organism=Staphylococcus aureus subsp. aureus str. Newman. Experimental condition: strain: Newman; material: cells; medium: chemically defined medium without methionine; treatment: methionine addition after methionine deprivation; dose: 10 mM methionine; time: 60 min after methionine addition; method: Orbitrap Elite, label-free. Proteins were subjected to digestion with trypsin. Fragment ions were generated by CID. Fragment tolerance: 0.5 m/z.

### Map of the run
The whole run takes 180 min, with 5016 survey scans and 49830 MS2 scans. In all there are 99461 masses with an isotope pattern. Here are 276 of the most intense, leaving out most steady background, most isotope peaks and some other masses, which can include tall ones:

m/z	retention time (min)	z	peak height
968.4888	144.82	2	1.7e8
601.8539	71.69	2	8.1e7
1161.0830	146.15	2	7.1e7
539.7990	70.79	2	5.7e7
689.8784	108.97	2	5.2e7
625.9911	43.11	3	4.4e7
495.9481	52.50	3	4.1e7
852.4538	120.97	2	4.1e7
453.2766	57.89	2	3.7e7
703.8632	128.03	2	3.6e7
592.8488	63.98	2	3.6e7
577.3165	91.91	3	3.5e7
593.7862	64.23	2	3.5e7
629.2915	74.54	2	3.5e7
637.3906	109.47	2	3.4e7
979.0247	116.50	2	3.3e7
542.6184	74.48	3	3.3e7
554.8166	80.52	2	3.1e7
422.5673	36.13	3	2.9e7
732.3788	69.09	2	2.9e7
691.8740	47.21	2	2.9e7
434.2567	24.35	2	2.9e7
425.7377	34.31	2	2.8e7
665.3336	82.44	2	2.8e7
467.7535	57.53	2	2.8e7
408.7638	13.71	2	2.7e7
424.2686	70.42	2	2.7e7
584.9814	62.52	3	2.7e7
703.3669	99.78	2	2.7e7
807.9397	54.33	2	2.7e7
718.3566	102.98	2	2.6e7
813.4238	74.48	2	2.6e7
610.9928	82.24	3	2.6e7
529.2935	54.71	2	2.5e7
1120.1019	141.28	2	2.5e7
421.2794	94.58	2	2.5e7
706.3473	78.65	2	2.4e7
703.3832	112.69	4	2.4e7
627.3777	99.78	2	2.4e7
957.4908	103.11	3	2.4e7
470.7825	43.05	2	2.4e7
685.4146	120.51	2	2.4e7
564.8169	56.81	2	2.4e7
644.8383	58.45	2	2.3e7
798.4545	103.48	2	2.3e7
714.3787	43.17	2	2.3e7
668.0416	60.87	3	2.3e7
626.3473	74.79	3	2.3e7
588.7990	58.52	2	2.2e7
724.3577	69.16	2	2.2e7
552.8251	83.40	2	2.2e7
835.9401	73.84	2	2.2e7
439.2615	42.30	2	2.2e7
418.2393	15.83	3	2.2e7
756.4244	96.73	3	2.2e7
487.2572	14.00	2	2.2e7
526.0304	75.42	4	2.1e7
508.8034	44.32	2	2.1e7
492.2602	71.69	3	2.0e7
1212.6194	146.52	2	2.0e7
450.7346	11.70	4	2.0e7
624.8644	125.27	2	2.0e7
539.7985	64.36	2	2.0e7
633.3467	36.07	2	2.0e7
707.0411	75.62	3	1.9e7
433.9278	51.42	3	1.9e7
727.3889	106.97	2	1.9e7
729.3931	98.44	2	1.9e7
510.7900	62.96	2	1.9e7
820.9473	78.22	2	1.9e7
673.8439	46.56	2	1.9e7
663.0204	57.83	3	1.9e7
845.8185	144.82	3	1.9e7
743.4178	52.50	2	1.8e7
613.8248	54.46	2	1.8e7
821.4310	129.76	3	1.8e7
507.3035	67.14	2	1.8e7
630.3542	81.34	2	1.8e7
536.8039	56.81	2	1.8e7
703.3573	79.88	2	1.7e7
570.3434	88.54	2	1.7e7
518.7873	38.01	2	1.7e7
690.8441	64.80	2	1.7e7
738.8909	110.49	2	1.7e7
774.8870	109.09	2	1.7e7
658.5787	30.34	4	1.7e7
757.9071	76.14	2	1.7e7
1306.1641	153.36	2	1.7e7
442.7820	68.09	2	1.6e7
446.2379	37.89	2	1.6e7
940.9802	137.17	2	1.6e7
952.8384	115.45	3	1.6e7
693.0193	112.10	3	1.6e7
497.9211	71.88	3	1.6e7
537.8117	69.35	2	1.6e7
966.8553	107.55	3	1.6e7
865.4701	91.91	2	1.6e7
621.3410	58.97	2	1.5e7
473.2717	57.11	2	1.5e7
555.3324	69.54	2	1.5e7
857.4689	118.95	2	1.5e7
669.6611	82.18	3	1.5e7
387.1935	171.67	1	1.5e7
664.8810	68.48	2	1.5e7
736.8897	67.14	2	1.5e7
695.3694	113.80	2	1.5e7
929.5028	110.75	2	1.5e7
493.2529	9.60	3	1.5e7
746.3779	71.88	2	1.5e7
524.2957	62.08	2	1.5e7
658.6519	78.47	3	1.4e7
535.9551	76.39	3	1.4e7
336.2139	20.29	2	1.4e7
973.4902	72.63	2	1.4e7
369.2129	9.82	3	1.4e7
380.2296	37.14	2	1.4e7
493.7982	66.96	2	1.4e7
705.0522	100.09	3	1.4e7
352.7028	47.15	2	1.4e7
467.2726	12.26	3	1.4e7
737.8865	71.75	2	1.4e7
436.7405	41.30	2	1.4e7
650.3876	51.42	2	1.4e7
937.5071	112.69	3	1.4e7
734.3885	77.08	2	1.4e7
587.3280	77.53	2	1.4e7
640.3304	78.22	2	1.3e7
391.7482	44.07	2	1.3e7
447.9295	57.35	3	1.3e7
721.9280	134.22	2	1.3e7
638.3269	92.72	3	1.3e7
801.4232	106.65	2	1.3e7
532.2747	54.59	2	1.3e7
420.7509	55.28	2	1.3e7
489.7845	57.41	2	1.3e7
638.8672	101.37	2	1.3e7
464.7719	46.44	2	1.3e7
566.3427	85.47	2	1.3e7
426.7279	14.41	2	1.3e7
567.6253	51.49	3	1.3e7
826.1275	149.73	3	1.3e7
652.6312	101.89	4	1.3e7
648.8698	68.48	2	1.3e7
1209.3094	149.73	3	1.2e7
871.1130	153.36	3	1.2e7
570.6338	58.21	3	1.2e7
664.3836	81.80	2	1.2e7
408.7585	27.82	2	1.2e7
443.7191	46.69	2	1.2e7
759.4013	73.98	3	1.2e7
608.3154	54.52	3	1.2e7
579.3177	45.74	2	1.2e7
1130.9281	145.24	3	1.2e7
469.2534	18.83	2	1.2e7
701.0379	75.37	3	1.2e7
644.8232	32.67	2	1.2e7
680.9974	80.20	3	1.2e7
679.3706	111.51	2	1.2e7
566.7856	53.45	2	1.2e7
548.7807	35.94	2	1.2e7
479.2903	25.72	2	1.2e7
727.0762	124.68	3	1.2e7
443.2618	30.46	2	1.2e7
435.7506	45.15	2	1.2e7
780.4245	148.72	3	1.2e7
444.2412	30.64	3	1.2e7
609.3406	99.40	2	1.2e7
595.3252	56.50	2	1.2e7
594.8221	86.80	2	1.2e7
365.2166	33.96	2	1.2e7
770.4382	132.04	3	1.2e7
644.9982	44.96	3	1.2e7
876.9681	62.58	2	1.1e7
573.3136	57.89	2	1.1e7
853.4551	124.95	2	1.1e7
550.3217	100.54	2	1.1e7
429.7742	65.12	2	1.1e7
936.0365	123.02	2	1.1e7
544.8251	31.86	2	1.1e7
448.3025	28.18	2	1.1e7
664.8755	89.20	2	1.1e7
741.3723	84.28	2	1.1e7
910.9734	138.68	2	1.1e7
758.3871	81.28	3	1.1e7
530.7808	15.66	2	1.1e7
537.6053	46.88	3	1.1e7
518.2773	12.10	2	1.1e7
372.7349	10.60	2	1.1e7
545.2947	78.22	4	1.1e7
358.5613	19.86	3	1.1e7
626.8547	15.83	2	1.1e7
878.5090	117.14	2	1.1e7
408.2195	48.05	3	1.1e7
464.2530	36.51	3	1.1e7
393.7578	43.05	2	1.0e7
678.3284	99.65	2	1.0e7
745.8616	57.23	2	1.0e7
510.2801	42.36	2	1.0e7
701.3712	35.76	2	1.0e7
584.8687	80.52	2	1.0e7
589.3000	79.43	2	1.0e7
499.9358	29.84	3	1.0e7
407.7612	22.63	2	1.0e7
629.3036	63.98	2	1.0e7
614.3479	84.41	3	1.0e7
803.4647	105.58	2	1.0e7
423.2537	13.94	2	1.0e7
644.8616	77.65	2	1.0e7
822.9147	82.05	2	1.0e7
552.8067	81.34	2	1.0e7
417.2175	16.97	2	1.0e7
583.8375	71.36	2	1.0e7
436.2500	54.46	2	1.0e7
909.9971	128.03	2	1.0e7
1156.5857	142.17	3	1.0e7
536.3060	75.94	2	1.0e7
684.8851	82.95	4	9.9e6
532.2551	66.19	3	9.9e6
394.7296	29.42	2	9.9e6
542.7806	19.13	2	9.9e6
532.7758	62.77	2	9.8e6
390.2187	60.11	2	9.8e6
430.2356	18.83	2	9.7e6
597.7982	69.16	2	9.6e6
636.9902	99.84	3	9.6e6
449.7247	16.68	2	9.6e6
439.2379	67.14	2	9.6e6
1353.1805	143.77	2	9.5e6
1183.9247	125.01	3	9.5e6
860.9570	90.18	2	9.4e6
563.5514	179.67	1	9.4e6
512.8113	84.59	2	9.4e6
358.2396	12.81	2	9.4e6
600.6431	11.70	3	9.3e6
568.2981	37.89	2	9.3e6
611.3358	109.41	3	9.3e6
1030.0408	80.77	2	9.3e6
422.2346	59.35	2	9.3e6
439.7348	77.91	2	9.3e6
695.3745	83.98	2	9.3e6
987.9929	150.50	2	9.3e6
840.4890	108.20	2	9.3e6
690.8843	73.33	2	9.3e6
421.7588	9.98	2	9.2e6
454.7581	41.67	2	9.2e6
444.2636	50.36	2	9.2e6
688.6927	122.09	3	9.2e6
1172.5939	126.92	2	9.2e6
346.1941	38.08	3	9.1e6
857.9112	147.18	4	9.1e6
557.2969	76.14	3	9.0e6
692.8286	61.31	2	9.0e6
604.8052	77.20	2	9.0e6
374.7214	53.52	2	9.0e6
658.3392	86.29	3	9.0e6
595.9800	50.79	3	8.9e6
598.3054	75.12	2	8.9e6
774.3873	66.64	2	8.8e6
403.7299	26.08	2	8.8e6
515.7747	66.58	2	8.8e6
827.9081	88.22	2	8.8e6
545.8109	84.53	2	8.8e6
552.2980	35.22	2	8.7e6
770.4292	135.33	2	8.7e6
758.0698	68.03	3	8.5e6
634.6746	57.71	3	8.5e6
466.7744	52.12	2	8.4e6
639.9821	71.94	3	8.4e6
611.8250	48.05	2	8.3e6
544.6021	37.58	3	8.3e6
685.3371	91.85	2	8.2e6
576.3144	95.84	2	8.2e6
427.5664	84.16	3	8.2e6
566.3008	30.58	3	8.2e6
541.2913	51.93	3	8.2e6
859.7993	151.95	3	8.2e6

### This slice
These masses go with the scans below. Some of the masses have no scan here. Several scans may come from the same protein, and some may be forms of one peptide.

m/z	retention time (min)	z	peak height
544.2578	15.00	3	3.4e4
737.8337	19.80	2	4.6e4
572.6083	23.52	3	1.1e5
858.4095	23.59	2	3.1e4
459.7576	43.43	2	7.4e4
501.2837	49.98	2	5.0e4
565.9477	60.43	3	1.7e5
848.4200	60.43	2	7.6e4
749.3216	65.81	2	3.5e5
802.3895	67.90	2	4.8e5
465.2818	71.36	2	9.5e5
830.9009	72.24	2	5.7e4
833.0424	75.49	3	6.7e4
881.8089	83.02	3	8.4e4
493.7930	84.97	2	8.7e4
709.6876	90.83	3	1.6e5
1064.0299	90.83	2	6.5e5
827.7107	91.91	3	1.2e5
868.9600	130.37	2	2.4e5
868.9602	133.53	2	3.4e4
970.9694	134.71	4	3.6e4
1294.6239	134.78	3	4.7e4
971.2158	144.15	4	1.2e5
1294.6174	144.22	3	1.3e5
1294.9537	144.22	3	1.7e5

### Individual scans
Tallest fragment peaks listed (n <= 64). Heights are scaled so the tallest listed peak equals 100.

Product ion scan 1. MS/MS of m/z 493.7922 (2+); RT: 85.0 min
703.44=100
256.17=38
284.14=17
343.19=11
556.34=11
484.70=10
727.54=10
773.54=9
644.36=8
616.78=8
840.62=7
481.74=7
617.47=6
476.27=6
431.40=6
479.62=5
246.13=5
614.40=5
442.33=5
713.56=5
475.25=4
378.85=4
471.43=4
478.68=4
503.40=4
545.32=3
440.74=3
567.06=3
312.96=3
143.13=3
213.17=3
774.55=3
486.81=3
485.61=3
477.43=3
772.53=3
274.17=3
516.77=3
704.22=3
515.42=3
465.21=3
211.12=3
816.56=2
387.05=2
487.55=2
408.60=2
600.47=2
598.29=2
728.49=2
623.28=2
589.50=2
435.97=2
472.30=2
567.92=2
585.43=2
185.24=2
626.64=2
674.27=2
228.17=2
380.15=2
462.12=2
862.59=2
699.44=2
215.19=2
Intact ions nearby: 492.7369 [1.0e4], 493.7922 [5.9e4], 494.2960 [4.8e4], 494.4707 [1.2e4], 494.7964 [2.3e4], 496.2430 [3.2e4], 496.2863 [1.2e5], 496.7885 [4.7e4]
Top candidate: (cam)-LIFNVPAR
Estimated probability: 90%
Alternative assignments: n/a
From: Large ribosomal subunit assembly factor BipA (bipA, A0A0H3KC48)
Identified fragments:
143.13,a1
228.17,y2-H2O
246.13,y2
256.17,a2
284.14,b2
343.19,y3
431.40,b3
442.33,y4
484.70,precursor-H2O++
545.32,b4
556.34,y5
644.36,b5
703.44,y6
816.56,y7

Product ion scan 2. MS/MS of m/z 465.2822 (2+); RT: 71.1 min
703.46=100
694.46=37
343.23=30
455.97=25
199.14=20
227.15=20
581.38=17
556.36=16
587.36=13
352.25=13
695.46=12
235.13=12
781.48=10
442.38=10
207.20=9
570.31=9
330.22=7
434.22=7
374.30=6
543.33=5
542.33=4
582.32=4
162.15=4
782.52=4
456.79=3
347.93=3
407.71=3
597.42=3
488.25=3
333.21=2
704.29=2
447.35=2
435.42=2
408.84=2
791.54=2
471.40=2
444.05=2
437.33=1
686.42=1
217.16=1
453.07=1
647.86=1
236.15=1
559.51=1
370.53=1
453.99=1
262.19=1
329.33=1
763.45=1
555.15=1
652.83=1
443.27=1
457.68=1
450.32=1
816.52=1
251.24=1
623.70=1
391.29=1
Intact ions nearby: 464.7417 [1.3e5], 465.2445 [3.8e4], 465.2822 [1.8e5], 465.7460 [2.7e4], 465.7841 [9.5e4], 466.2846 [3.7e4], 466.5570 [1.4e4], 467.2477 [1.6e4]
Against scan 1, the neutral mass is about 57.02 Da lighter. Recurring here: scan 1's y3, y4, y5 and y6. Moved by the same mass: scan 1's b2 to 227.15, b3 to 374.30, b4 to 488.25, b5 to 587.36.
Top candidate: LIFNVPAR
Estimated probability: 99%
Alternative assignments: n/a
From: Large ribosomal subunit assembly factor BipA (bipA, A0A0H3KC48)
Identified fragments:
199.14,a2
227.15,b2
343.23,y3
352.25,y6++
374.30,b3
442.38,y4
443.27,y4 isotope
488.25,b4
556.36,y5
570.31,b5-NH3
587.36,b5
703.46,y6
704.29,y6 isotope

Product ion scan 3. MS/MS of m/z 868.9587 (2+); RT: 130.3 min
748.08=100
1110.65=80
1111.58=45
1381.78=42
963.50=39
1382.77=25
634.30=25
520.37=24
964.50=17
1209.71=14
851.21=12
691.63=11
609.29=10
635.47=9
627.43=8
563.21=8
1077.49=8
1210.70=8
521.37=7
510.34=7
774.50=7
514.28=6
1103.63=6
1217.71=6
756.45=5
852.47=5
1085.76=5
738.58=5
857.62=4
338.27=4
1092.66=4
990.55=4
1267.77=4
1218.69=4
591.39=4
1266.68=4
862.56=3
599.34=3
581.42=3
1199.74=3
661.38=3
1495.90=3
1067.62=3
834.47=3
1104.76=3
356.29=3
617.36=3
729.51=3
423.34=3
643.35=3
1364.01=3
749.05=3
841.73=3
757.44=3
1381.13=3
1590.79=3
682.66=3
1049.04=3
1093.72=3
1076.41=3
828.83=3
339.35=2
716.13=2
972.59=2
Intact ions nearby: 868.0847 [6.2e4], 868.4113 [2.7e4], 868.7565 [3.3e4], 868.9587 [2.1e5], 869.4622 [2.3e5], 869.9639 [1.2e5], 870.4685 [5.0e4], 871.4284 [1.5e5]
Top candidate: ELIN(deam)GVFTDINPYIK
Estimated probability: 95%
Alternative assignments: n/a
From: ATP synthase subunit delta (atpH, A6QIV0)
Identified fragments:
338.27,b3-H2O
356.29,b3
423.34,y3
510.34,b5-H2O
520.37,y4
521.37,y4 isotope
599.34,a6
609.29,b6-H2O
617.36,y5-NH3
627.43,b6
634.30,y5
635.47,y5 isotope
691.63,y12++
729.51,y6-H2O
748.08,y13++
756.45,b7-H2O
774.50,b7
857.62,b8-H2O
862.56,y7
963.50,y8
964.50,y8 isotope
972.59,b9-H2O
990.55,b9
1085.76,b10-H2O
1092.66,y9-H2O
1093.72,y9-H2O isotope
1103.63,b10
1104.76,b10 isotope
1110.65,y9
1111.58,y9 isotope
1199.74,b11-H2O
1209.71,y10
1210.70,y10 isotope
1217.71,b11
1218.69,b11 isotope
1266.68,y11
1381.78,y12
1382.77,y12 isotope
1590.79,b14

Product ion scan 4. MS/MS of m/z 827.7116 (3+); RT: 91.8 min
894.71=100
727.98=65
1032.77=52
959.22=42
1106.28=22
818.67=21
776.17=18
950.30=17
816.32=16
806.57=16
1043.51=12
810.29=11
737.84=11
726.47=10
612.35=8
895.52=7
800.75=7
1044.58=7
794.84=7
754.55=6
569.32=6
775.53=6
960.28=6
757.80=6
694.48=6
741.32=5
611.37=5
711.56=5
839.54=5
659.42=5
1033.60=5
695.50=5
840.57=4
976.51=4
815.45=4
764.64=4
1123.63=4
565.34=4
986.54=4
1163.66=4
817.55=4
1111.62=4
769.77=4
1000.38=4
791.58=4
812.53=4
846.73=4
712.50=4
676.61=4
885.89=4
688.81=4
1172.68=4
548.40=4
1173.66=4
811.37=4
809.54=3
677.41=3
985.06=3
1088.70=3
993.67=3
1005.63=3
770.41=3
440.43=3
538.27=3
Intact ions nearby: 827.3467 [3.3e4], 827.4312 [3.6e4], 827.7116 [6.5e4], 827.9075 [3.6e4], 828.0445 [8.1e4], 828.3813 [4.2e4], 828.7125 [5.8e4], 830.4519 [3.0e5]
Top candidate: GVNFM(ox)EPGTEVYEGMIVGEHNR
Estimated probability: 90%
Alternative assignments: n/a
From: Large ribosomal subunit assembly factor BipA (bipA, A0A0H3KC48)
Identified fragments:
565.34,b5
612.35,y5
726.47,b13-H2O++
737.84,y19+++
776.17,y20+++
806.57,y7-H2O
894.71,y16++
950.30,y17-H2O++ or y17-NH3++
959.22,y17++
1032.77,y18++
1106.28,y19++

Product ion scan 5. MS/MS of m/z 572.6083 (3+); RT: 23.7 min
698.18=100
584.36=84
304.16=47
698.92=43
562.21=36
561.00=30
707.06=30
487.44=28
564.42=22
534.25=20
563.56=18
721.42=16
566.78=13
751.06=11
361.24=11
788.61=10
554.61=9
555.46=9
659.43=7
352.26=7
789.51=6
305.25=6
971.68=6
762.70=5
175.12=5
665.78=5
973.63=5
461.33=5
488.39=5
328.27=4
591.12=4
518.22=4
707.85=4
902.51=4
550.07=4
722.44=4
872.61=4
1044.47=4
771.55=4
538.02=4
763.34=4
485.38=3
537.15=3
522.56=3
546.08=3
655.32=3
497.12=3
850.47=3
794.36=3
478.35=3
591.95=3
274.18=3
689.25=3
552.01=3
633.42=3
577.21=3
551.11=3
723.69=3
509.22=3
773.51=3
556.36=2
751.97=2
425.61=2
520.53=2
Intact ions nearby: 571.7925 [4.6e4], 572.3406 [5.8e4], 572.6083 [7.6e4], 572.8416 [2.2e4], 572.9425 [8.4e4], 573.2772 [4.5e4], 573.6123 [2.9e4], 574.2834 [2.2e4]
Top candidate: QSGIFRENEHVDER
Estimated probability: 99%
Alternative assignments: n/a
From: Large ribosomal subunit assembly factor BipA (bipA, A0A0H3KC48)
Identified fragments:
175.12,y1
304.16,y2
518.22,y4
566.78,precursor-H2O+++
655.32,y5
665.78,y10++
689.25,b6
698.18,b12-H2O++ or b12-NH3++
707.06,b12++
751.06,y12++
771.55,b13++
794.36,y13++

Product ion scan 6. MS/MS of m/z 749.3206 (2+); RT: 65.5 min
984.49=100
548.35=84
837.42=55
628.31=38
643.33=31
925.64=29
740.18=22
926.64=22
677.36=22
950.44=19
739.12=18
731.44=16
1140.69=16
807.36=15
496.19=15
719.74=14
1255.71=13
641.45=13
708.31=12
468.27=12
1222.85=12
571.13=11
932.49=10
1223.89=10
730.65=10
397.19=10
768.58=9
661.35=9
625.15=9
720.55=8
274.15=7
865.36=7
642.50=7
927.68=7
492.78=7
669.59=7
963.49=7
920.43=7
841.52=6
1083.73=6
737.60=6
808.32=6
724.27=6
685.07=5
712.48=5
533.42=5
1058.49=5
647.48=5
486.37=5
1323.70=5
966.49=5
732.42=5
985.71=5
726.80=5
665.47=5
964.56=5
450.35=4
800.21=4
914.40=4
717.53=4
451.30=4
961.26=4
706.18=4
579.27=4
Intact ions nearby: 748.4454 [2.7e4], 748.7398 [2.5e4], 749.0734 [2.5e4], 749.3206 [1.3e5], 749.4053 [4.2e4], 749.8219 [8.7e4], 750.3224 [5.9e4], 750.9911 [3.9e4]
Top candidate: EIDGVM(ox)C(cam)EPFER
Estimated probability: 99%
Alternative assignments: n/a
From: Large ribosomal subunit assembly factor BipA (bipA, A0A0H3KC48)
Identified fragments:
397.19,b4-H2O
451.30,y3
486.37,a5
492.78,y7++
496.19,b5-H2O
548.35,y4
571.13,y9++
628.31,y10++
643.33,b6-H2O
661.35,b6
677.36,y5
685.07,y11++
740.18,precursor-H2O++
837.42,y6
932.49,b8-H2O
950.44,b8
966.49,y7-H2O
984.49,y7
1140.69,y9
1255.71,y10
1323.70,b11

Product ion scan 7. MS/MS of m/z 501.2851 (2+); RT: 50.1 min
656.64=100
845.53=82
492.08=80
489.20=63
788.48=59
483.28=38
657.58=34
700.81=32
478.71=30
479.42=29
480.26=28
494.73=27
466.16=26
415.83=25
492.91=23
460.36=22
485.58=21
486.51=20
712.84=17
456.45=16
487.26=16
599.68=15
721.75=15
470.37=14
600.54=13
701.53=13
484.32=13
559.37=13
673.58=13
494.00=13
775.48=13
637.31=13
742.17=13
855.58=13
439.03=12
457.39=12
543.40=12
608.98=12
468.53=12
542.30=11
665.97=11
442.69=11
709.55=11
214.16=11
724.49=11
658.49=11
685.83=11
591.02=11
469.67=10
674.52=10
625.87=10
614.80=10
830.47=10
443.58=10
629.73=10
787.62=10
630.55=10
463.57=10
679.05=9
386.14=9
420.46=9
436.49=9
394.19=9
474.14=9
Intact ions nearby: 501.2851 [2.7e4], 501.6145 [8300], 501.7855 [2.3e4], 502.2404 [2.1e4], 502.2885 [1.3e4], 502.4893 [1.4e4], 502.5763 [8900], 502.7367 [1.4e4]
Top candidate: (cam)-VGDNVSLIK
Estimated probability: 85%
Alternative assignments: n/a
From: Large ribosomal subunit assembly factor BipA (bipA, A0A0H3KC48)
Identified fragments:
214.16,b2
460.36,y4
492.08,precursor-H2O++
542.30,b5
559.37,y5
673.58,y6
724.49,b7-H2O
788.48,y7
845.53,y8
855.58,b8

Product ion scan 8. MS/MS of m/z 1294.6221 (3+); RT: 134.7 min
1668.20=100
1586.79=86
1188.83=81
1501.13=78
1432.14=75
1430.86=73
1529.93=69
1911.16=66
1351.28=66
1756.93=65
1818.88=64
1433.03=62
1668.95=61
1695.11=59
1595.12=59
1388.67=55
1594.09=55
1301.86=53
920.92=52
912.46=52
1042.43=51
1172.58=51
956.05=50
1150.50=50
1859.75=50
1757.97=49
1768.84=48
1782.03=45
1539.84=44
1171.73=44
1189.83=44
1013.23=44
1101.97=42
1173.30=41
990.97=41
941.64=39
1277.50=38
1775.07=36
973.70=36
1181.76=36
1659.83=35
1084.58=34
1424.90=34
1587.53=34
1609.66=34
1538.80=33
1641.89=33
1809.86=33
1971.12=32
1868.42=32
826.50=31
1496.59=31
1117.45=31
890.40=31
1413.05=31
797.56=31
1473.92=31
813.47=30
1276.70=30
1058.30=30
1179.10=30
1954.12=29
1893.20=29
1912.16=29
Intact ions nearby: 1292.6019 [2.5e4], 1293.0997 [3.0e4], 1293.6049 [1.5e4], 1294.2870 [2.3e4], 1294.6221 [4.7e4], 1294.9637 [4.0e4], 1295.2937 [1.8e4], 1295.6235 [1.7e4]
Top candidate: AFQSLYN(deam)GHYNQDFATIESTYELSQEELDKIVK
Estimated probability: 40%
Alternative assignments: AFQSLYNGHYNQ(deam)DFATIESTYELSQEELDKIVK (20%); AFQSLYNGHYN(deam)QDFATIESTYELSQEELDKIVK (20%)
The site of the modification is ambiguous.
From: ATP synthase subunit delta (atpH, A6QIV0)
Identified fragments for the leading candidate:
956.05,y16++
973.70,y8
1172.58,y20++
1179.10,y30+++
1188.83,y10
1189.83,y10 isotope
1301.86,y11
1430.86,y12
1501.13,y25++
1539.84,b13
1586.79,y27++
1594.09,y13
1595.12,y13 isotope
1695.11,y14
1768.84,y30++
1782.03,y15
1818.88,b31++
1868.42,b32++
1893.20,y16-H2O
1911.16,y16
1912.16,y16 isotope
1954.12,b17-H2O

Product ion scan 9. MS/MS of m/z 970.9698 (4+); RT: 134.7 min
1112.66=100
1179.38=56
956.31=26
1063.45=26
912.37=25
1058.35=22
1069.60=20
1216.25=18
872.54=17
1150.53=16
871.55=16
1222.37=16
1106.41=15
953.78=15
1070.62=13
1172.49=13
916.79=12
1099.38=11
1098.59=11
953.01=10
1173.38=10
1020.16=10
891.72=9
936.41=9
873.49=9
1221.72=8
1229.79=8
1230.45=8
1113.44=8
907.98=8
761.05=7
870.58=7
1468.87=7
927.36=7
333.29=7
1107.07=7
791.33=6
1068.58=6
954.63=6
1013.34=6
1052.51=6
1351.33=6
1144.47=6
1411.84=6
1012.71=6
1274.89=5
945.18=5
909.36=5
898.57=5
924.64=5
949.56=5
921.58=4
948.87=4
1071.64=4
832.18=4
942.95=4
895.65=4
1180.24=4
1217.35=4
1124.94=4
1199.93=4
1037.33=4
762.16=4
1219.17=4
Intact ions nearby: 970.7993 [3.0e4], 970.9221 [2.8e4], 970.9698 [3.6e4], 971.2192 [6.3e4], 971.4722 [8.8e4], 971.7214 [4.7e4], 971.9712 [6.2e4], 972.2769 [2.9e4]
Top candidate: AFQSLYNGHYNQDFATIESTYELSQEELDKIVK
Estimated probability: 90%
Alternative assignments: n/a
From: ATP synthase subunit delta (atpH, A6QIV0)
Identified fragments:
891.72,y15++
956.31,y16++
1012.71,y17++
1020.16,y26+++
1063.45,y18++
1098.59,y19++
1112.66,y28+++
1172.49,y20++
1179.38,y30+++
1221.72,y31+++
1229.79,y21++

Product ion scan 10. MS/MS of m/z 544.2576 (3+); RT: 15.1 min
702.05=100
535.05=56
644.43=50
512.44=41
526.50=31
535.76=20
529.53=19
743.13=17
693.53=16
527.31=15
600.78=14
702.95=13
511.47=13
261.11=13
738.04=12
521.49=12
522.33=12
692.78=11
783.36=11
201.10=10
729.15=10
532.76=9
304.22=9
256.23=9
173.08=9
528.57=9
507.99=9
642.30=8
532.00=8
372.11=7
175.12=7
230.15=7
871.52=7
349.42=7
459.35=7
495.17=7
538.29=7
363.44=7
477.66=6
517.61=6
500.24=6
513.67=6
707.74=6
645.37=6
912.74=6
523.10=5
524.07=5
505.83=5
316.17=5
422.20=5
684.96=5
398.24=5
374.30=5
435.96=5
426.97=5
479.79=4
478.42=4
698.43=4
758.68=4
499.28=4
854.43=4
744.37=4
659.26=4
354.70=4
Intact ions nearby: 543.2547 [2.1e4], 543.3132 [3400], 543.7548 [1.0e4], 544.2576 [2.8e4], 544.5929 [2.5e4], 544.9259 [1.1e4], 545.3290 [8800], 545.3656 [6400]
Top candidate: M(ox)VD(-h2o)SNPTQTAEQRR
Estimated probability: 80%
Alternative assignments: n/a
From: ATP synthase subunit delta (atpH, A6QIV0), if the peptide is right
Identified fragments:
175.12,y1
316.17,a3
459.35,y3
535.05,y9-H2O++
600.78,y10++
644.43,y11++
659.26,y5
692.78,y12++
729.15,b13++

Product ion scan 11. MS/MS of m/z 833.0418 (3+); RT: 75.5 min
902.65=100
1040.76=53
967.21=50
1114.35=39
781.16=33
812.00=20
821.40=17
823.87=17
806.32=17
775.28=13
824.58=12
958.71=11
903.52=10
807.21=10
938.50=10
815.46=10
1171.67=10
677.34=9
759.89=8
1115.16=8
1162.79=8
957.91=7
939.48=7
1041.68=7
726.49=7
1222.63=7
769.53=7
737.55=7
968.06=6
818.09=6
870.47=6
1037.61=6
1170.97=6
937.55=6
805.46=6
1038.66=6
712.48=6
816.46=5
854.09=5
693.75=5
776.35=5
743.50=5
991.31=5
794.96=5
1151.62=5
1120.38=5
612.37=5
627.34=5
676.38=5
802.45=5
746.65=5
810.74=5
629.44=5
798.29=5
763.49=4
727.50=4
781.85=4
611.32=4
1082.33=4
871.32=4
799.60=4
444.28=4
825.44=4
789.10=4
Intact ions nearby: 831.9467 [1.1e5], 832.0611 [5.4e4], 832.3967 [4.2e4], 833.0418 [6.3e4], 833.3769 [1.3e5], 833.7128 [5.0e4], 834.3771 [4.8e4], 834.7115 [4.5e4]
Compared with scan 4, this peptide measures about 15.99 Da heavier. The peaks in common include scan 4's y5. Shifted by that mass, divided by the ion's charge: that scan's y16++ to 902.65, y17++ to 967.21, y18++ to 1040.76, y19++ to 1114.35, y20+++ to 781.16.
Top candidate: GVNFM(ox)EPGTEVYEGM(ox)IVGEHNR
Estimated probability: 90%
Alternative assignments: n/a
From: Large ribosomal subunit assembly factor BipA (bipA, A0A0H3KC48)
Identified fragments:
612.37,y5
677.34,b6-NH3
775.28,y13++ or y20-H2O+++
781.16,y20+++
806.32,y7-H2O
807.21,y7-H2O isotope
824.58,y7
854.09,y15++
902.65,y16++
967.21,y17++
1040.76,y18++
1114.35,y19++
1170.97,y20++

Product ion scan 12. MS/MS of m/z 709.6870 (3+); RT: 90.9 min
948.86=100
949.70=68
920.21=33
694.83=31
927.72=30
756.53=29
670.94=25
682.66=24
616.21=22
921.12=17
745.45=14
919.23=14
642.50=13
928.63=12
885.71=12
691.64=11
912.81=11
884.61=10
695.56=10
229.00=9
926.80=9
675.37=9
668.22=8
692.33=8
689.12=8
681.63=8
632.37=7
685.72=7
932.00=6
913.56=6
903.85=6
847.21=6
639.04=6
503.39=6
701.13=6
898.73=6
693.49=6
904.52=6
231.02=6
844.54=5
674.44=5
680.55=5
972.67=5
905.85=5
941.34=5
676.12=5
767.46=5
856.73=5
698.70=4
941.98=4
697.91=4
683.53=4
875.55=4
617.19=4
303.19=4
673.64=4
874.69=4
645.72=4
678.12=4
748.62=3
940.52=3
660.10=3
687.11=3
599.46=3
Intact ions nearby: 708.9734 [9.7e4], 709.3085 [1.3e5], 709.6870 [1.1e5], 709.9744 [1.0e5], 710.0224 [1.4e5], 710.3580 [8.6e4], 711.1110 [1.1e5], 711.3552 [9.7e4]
Top candidate: VQC(cam)EVPQENAGAVIESLGAR
Estimated probability: 90%
Alternative assignments: n/a
From: Large ribosomal subunit assembly factor BipA (bipA, A0A0H3KC48)
Identified fragments:
303.19,y3
503.39,y5
616.21,b5
617.19,b5 isotope
632.37,y6
642.50,b12++
691.64,b13++
745.45,y7
756.53,y15++
844.54,y8
912.81,b17++
972.67,y10

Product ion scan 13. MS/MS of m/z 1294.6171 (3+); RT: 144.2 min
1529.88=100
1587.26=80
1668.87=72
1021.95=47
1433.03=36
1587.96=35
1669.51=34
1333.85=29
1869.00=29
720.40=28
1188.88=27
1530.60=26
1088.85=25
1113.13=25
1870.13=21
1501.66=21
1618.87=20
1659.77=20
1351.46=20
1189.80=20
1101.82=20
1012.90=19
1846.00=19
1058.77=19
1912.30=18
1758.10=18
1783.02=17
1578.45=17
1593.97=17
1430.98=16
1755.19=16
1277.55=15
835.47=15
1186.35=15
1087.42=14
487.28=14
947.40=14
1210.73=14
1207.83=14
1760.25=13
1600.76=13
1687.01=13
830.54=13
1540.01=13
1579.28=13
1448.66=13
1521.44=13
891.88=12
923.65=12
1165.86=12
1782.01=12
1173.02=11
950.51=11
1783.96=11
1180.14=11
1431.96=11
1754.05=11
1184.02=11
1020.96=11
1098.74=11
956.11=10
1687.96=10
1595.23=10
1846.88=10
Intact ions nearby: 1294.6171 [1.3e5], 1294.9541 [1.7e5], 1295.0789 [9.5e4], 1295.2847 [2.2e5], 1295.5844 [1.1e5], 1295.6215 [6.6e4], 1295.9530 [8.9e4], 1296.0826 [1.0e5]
Top candidate: AFQSLYNGHYNQDFATIESTYELSQ(deam)EELDKIVK
Estimated probability: 30%
Alternative assignments: AFQSLYNGHYN(deam)QDFATIESTYELSQEELDKIVK (15%); AFQSLYNGHYNQ(deam)DFATIESTYELSQEELDKIVK (15%); AFQSLYN(deam)GHYNQDFATIESTYELSQEELDKIVK (15%)
The site of the modification is ambiguous.
From: ATP synthase subunit delta (atpH, A6QIV0), if the peptide is right
Identified fragments for the leading candidate:
487.28,y4
1012.90,y17++
1173.02,y20++
1277.55,b11-H2O
1351.46,y23++
1433.03,y24++
1501.66,y25++
1529.88,y26++
1783.02,y15
1783.96,y15 isotope

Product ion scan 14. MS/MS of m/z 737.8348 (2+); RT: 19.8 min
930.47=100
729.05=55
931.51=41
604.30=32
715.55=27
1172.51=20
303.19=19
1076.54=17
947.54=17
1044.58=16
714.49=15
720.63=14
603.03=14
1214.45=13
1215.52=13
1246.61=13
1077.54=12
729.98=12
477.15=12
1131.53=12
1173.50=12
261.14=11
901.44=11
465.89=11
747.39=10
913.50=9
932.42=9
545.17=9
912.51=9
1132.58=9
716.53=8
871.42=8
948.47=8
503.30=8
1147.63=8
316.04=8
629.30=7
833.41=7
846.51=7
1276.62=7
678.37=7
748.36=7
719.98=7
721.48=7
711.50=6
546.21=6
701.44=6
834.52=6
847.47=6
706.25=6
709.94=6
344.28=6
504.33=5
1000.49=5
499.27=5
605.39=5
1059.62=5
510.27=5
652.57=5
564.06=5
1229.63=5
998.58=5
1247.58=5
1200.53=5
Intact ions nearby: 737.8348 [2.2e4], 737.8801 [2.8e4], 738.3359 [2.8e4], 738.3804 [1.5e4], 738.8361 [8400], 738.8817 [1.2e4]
Top candidate: M(ox)VD(-h2o)SNPTQTAEQR
Estimated probability: 60%
Alternative assignments: n/a
From: ATP synthase subunit delta (atpH, A6QIV0), if the peptide is right
Identified fragments:
303.19,y2
344.28,b3
465.89,y8++
503.30,y4
545.17,b5
604.30,y5
605.39,y5 isotope
729.05,precursor-H2O++
833.41,y7
871.42,b8
912.51,y8-H2O
913.50,y8-NH3
930.47,y8
931.51,y8 isotope
1044.58,y9
1131.53,y10
1132.58,y10 isotope
1172.51,b11
1173.50,b11 isotope

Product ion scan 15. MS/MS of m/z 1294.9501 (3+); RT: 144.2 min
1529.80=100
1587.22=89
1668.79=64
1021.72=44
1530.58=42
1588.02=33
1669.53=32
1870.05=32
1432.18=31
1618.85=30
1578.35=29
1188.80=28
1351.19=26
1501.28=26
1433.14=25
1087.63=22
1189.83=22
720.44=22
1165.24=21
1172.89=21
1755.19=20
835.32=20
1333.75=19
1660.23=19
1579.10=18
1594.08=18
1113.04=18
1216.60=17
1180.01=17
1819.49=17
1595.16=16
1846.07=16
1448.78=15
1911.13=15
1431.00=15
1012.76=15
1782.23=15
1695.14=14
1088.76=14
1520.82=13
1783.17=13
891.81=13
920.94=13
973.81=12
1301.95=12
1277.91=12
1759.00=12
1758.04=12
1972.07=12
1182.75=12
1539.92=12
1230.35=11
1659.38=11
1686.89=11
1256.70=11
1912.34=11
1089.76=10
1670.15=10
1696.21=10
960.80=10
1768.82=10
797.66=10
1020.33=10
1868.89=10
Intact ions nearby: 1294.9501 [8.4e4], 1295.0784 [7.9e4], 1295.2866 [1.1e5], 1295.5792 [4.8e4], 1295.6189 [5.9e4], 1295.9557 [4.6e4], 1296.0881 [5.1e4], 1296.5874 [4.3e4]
Top candidate: AFQSLYN(deam)GHYNQDFATIESTYELSQEELDKIVK as its M+1 isotope
Estimated probability: 35%
Alternative assignments: AFQSLYNGHYN(deam)QDFATIESTYELSQEELDKIVK as its M+1 isotope (30%); AFQSLYNGHYNQ(deam)DFATIESTYELSQEELDKIVK as its M+1 isotope (10%)
From: ATP synthase subunit delta (atpH, A6QIV0), if the peptide is right
Identified fragments for the leading candidate:
797.66,y13++
920.94,b16-H2O++
1012.76,y17++
1188.80,y10
1189.83,y10 isotope
1301.95,y11
1431.00,y12
1432.18,y24++
1587.22,y27++
1594.08,y13
1595.16,y13 isotope
1659.38,y28-H2O++
1686.89,b14
1768.82,y30++
1911.13,y16
1972.07,b17

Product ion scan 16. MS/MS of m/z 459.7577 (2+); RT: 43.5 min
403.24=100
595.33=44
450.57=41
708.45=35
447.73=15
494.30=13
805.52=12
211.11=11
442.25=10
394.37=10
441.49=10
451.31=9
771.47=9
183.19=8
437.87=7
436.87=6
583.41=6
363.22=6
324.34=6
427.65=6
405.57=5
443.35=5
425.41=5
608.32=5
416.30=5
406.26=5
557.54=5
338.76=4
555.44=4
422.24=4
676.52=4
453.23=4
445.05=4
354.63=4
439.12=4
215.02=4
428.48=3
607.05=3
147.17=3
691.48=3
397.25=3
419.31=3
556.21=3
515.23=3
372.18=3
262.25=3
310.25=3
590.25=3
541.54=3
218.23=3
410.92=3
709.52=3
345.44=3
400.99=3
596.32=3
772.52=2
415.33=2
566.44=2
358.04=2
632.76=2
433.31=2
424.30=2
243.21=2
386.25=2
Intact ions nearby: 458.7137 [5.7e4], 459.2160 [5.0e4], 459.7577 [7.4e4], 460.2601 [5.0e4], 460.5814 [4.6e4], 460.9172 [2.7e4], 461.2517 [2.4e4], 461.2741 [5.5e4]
Top candidate: LPITMTSR
Estimated probability: 99%
Alternative assignments: n/a
From: Uncharacterized protein (NWMN_1663, A0A0H3K928)
Identified fragments:
183.19,a2
211.11,b2
262.25,y2
324.34,b3
363.22,y3
394.37,y7-H2O++
403.24,y7++
425.41,b4
450.57,precursor-H2O++
494.30,y4
595.33,y5
596.32,y5 isotope
708.45,y6
709.52,y6 isotope
805.52,y7

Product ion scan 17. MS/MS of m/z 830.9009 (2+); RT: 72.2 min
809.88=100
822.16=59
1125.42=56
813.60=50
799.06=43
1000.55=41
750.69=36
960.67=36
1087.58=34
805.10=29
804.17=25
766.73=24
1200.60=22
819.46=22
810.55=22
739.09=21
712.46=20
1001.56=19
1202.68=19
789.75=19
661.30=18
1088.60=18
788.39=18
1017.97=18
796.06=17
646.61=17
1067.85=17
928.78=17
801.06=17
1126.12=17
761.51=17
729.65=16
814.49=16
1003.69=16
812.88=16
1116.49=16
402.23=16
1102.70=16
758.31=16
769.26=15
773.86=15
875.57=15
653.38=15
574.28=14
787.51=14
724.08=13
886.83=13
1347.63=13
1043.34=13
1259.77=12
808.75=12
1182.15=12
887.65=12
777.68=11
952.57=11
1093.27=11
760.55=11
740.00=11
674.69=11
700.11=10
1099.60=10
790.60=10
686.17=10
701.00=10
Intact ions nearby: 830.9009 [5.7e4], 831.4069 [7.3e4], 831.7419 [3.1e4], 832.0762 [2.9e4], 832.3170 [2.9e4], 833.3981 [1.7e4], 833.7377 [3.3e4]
Top candidate: (cam)-VSNTDSPDTWVVAGR
Estimated probability: 35%
Alternative assignments: n/a
From: Large ribosomal subunit assembly factor BipA (bipA, A0A0H3KC48), if the peptide is right
Identified fragments:
402.23,y4
574.28,b5
661.30,b6
758.31,b7
788.39,y7
822.16,precursor-H2O++
1000.55,y9
1001.56,y9 isotope
1087.58,y10
1088.60,y10 isotope
1202.68,y11

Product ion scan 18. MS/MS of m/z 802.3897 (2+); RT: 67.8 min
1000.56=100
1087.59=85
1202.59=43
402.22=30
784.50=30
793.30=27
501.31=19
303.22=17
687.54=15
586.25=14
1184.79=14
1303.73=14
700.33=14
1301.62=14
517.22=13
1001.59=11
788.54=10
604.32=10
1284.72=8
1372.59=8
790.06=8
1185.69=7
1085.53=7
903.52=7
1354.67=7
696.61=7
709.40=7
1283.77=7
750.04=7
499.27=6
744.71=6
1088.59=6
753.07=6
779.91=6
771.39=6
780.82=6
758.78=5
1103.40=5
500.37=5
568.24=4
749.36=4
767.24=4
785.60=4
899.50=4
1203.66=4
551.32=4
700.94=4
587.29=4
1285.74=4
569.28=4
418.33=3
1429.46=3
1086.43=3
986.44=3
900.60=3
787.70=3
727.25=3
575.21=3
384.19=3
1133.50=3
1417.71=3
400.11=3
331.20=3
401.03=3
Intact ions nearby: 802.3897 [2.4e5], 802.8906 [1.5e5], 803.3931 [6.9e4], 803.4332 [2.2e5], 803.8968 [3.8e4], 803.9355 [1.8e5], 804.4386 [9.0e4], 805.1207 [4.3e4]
Top candidate: VSNTDSPDTWVVAGR
Estimated probability: 99%
Alternative assignments: n/a
From: Large ribosomal subunit assembly factor BipA (bipA, A0A0H3KC48)
Identified fragments:
303.22,y3
402.22,b4 or y4
499.27,b5-H2O
501.31,y5
517.22,b5
586.25,b6-H2O
604.32,b6
687.54,y6
700.33,y13-H2O++
709.40,y13++
753.07,y14++
771.39,y7-NH3
788.54,y7
793.30,precursor-H2O++
899.50,b9-H2O
903.52,y8
1000.56,y9
1001.59,y9 isotope
1085.53,b10-H2O
1087.59,y10
1088.59,y10 isotope
1103.40,b10
1202.59,y11
1203.66,y11 isotope
1283.77,b12-H2O
1301.62,b12
1303.73,y12
1354.67,b13-H2O
1372.59,b13
1417.71,y13

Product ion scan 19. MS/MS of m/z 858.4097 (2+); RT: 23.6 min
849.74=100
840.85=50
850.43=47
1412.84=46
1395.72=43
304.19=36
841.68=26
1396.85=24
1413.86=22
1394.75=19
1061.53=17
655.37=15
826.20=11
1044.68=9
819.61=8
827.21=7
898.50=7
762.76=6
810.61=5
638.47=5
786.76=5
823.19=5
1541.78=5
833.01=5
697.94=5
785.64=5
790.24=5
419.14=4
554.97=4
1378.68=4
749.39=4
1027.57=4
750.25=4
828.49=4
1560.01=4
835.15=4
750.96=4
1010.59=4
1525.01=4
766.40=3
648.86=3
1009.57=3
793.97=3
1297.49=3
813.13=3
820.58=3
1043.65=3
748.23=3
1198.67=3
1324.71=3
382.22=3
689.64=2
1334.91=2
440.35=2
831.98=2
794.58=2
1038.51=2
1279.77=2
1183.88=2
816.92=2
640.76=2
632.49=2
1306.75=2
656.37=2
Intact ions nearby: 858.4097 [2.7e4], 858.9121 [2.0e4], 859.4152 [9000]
Same neutral mass as scan 5, in a different charge state and at about the same time. The peaks in common include that scan's y2, y5, y12++ and y13++.
Top candidate: QSGIFRENEHVDER
Estimated probability: 99%
Alternative assignments: n/a
From: Large ribosomal subunit assembly factor BipA (bipA, A0A0H3KC48)
Identified fragments:
304.19,y2
419.14,y3
655.37,y5
656.37,y5 isotope
750.96,y12++
766.40,y6-H2O
794.58,y13++
849.74,precursor-H2O++
898.50,y7
1009.57,y8-H2O
1027.57,y8
1043.65,b9-H2O
1044.68,b9-NH3
1061.53,b9
1198.67,b10
1279.77,b11-H2O
1394.75,b12-H2O
1395.72,b12-NH3
1396.85,b12-NH3 isotope
1412.84,b12
1413.86,b12 isotope
1541.78,b13

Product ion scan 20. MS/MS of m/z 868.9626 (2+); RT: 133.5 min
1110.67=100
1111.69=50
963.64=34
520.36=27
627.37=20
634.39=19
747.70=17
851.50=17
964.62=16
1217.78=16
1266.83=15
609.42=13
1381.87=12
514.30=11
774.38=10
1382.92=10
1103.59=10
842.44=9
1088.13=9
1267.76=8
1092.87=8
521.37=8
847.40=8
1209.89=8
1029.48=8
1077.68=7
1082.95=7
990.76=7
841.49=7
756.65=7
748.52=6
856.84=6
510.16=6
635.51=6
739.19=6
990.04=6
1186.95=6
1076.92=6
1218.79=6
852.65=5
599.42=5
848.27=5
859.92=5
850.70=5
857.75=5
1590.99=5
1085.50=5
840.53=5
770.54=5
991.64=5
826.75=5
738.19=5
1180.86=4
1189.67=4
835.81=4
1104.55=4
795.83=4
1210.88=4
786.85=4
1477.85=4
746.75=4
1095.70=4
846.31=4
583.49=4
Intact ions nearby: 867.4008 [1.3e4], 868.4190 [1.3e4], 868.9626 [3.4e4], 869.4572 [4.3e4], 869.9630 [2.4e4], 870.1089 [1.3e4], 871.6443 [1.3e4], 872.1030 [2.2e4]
Same precursor as scan 3, but 3 min later. Recurring here: that scan's b11, y4, y5, y8, y9, y10, y11 and y12.
Top candidate: ELIN(deam)GVFTDINPYIK
Estimated probability: 95%
Alternative assignments: n/a
From: ATP synthase subunit delta (atpH, A6QIV0)
Identified fragments:
520.36,y4
521.37,y4 isotope
599.42,a6
609.42,b6-H2O
627.37,b6
634.39,y5
635.51,y5 isotope
747.70,y6
748.52,y6 isotope
774.38,b7
963.64,y8
964.62,y8 isotope
990.76,b9
991.64,b9 isotope
1085.50,b10-H2O
1103.59,b10
1104.55,b10 isotope
1110.67,y9
1111.69,y9 isotope
1189.67,a11
1209.89,y10
1210.88,y10 isotope
1217.78,b11
1218.79,b11 isotope
1266.83,y11
1267.76,y11 isotope
1381.87,y12
1382.92,y12 isotope

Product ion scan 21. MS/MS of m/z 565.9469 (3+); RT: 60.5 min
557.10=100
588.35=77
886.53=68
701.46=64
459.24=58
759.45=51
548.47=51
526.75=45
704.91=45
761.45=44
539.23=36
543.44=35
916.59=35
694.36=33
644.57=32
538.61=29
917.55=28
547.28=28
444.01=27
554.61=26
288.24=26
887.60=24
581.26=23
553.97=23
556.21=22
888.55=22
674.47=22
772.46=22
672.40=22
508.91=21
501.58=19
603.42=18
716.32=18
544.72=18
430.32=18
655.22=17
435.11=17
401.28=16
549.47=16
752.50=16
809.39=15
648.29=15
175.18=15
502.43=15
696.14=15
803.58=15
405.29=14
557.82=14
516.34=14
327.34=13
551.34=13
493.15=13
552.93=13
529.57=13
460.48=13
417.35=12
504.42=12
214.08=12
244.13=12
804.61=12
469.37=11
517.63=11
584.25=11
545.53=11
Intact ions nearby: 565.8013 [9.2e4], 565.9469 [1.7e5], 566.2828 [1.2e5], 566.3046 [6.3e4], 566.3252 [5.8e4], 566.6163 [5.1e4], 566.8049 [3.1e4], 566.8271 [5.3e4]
Top candidate: SHLNELDQDDQLIR
Estimated probability: 99%
Alternative assignments: n/a
From: Uncharacterized protein (NWMN_1663, A0A0H3K928)
Identified fragments:
175.18,y1
288.24,y2
401.28,y3
405.29,b7++
469.37,b8++
526.75,b9++
581.26,b5
584.25,b10++
644.57,y5
648.29,b11++
694.36,b6
704.91,b12++
759.45,y6
761.45,b13++
809.39,b7

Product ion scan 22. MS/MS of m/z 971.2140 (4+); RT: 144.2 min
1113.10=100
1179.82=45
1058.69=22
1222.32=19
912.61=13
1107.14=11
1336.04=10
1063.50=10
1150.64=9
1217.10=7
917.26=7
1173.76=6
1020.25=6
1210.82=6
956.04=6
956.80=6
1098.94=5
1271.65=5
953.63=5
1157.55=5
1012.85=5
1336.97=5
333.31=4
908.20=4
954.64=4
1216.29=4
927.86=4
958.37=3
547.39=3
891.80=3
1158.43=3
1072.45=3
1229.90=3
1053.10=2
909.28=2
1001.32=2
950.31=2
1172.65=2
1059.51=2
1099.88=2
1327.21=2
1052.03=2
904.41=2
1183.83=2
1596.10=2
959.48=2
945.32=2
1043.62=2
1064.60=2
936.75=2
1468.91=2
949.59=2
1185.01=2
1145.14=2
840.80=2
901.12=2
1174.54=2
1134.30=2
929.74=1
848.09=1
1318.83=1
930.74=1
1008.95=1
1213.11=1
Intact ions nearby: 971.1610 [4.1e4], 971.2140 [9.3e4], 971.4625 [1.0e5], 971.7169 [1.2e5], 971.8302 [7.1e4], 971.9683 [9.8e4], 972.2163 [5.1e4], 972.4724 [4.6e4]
Top candidate: AFQSLYN(deam)GHYNQDFATIESTYELSQEELDKIVK
Estimated probability: 15%
Alternative assignments: AFQSLYNGHYNQDFATIESTYELSQ(deam)EELDKIVK (10%)
The site of the modification is ambiguous.
From: ATP synthase subunit delta (atpH, A6QIV0), if the peptide is right
Identified fragments for the leading candidate:
547.39,b5
956.04,y16++
1012.85,y17++
1063.50,y18++
1150.64,y29+++
1222.32,y31+++
1229.90,y21++

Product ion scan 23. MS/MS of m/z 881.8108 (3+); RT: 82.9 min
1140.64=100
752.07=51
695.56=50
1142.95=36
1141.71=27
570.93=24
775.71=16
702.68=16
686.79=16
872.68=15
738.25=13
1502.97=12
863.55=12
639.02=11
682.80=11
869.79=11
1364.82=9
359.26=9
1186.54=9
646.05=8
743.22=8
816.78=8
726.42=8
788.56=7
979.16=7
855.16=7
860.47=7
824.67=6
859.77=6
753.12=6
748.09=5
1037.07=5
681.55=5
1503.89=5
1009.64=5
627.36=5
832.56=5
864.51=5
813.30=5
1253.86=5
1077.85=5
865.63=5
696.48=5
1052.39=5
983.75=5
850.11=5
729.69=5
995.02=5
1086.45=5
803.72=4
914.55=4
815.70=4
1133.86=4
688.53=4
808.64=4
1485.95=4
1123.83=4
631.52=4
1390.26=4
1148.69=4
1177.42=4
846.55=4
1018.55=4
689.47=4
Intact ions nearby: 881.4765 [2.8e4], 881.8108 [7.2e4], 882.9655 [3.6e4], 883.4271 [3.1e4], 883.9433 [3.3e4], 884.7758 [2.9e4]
Top candidate: QIVQAHPM(ox)GGIQIIPETNQVISPR as its M+1 isotope
Estimated probability: 85%
Alternative assignments: QIVQAHP(ox)MGGIQIIPETNQVISPR as its M+1 isotope (5%)
The site of the modification is ambiguous.
From: Uncharacterized protein (NWMN_1663, A0A0H3K928)
Identified fragments for the leading candidate:
359.26,y3
570.93,y10++
627.36,y11++
639.02,b12++
686.79,b13-H2O++ or b13-NH3++
695.56,b13++
748.09,y13++
752.07,b14++
914.55,y8
983.75,y18++
1018.55,b10-NH3
1052.39,y19++
1140.64,y10
1141.71,y10 isotope
1142.95,b21++
1148.69,b11
1186.54,b22++
1253.86,y11
1502.97,b14
1503.89,b14 isotope

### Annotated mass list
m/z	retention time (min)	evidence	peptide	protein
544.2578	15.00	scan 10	M(ox)VD(-h2o)SNPTQTAEQRR (uncertain)	atpH, if the peptide is right
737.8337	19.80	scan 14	M(ox)VD(-h2o)SNPTQTAEQR (uncertain)	atpH, if the peptide is right
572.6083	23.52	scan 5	QSGIFRENEHVDER	bipA
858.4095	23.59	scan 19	QSGIFRENEHVDER	bipA
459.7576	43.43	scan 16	LPITMTSR	Uncharacterized protein (A0A0H3K928)
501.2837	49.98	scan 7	(cam)-VGDNVSLIK	bipA
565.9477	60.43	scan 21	SHLNELDQDDQLIR	Uncharacterized protein (A0A0H3K928)
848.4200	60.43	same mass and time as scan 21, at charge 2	SHLNELDQDDQLIR	Uncharacterized protein (A0A0H3K928)
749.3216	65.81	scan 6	EIDGVM(ox)C(cam)EPFER	bipA
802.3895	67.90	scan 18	VSNTDSPDTWVVAGR	bipA
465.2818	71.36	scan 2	LIFNVPAR	bipA
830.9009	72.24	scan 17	(cam)-VSNTDSPDTWVVAGR (only a guess)	bipA, if the peptide is right
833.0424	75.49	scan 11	GVNFM(ox)EPGTEVYEGM(ox)IVGEHNR	bipA
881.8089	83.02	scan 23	QIVQAHPM(ox)GGIQIIPETNQVISPR as its M+1 isotope (site uncertain)	Uncharacterized protein (A0A0H3K928)
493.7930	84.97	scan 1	(cam)-LIFNVPAR	bipA
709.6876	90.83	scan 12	VQC(cam)EVPQENAGAVIESLGAR	bipA
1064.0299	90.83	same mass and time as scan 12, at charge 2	VQC(cam)EVPQENAGAVIESLGAR	bipA
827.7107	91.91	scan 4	GVNFM(ox)EPGTEVYEGMIVGEHNR	bipA
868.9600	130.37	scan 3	ELIN(deam)GVFTDINPYIK	atpH
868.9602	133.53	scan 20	ELIN(deam)GVFTDINPYIK	atpH
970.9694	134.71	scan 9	AFQSLYNGHYNQDFATIESTYELSQEELDKIVK	atpH
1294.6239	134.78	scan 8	AFQSLYN(deam)GHYNQDFATIESTYELSQEELDKIVK (site uncertain)	atpH
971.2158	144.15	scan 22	AFQSLYN(deam)GHYNQDFATIESTYELSQEELDKIVK (only a guess)	atpH, if the peptide is right
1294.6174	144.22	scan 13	AFQSLYNGHYNQDFATIESTYELSQ(deam)EELDKIVK (only a guess)	atpH, if the peptide is right
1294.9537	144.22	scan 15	AFQSLYN(deam)GHYNQDFATIESTYELSQEELDKIVK as its M+1 isotope (only a guess)	atpH, if the peptide is right

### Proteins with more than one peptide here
- Scans 1, 2, 4, 5, 6, 7, 11, 12, 18 and 19: 7 peptides of Large ribosomal subunit assembly factor BipA (bipA, A0A0H3KC48). These scans cover residues 31-44, 236-244, 350-364, 394-425, 442-449 and 511-532 of its 615 residues. Scan 17 may belong here too.
- Scans 3, 8, 9 and 20: 2 peptides of ATP synthase subunit delta (atpH, A6QIV0). These scans cover residues 59-73 and 94-126 of its 179 residues. Scans 10, 13, 14, 15 and 22 may belong here too.
- Scans 16, 21 and 23: 3 peptides of Uncharacterized protein (NWMN_1663, A0A0H3K928). These scans cover residues 216-223, 404-417 and 423-446 of its 500 residues.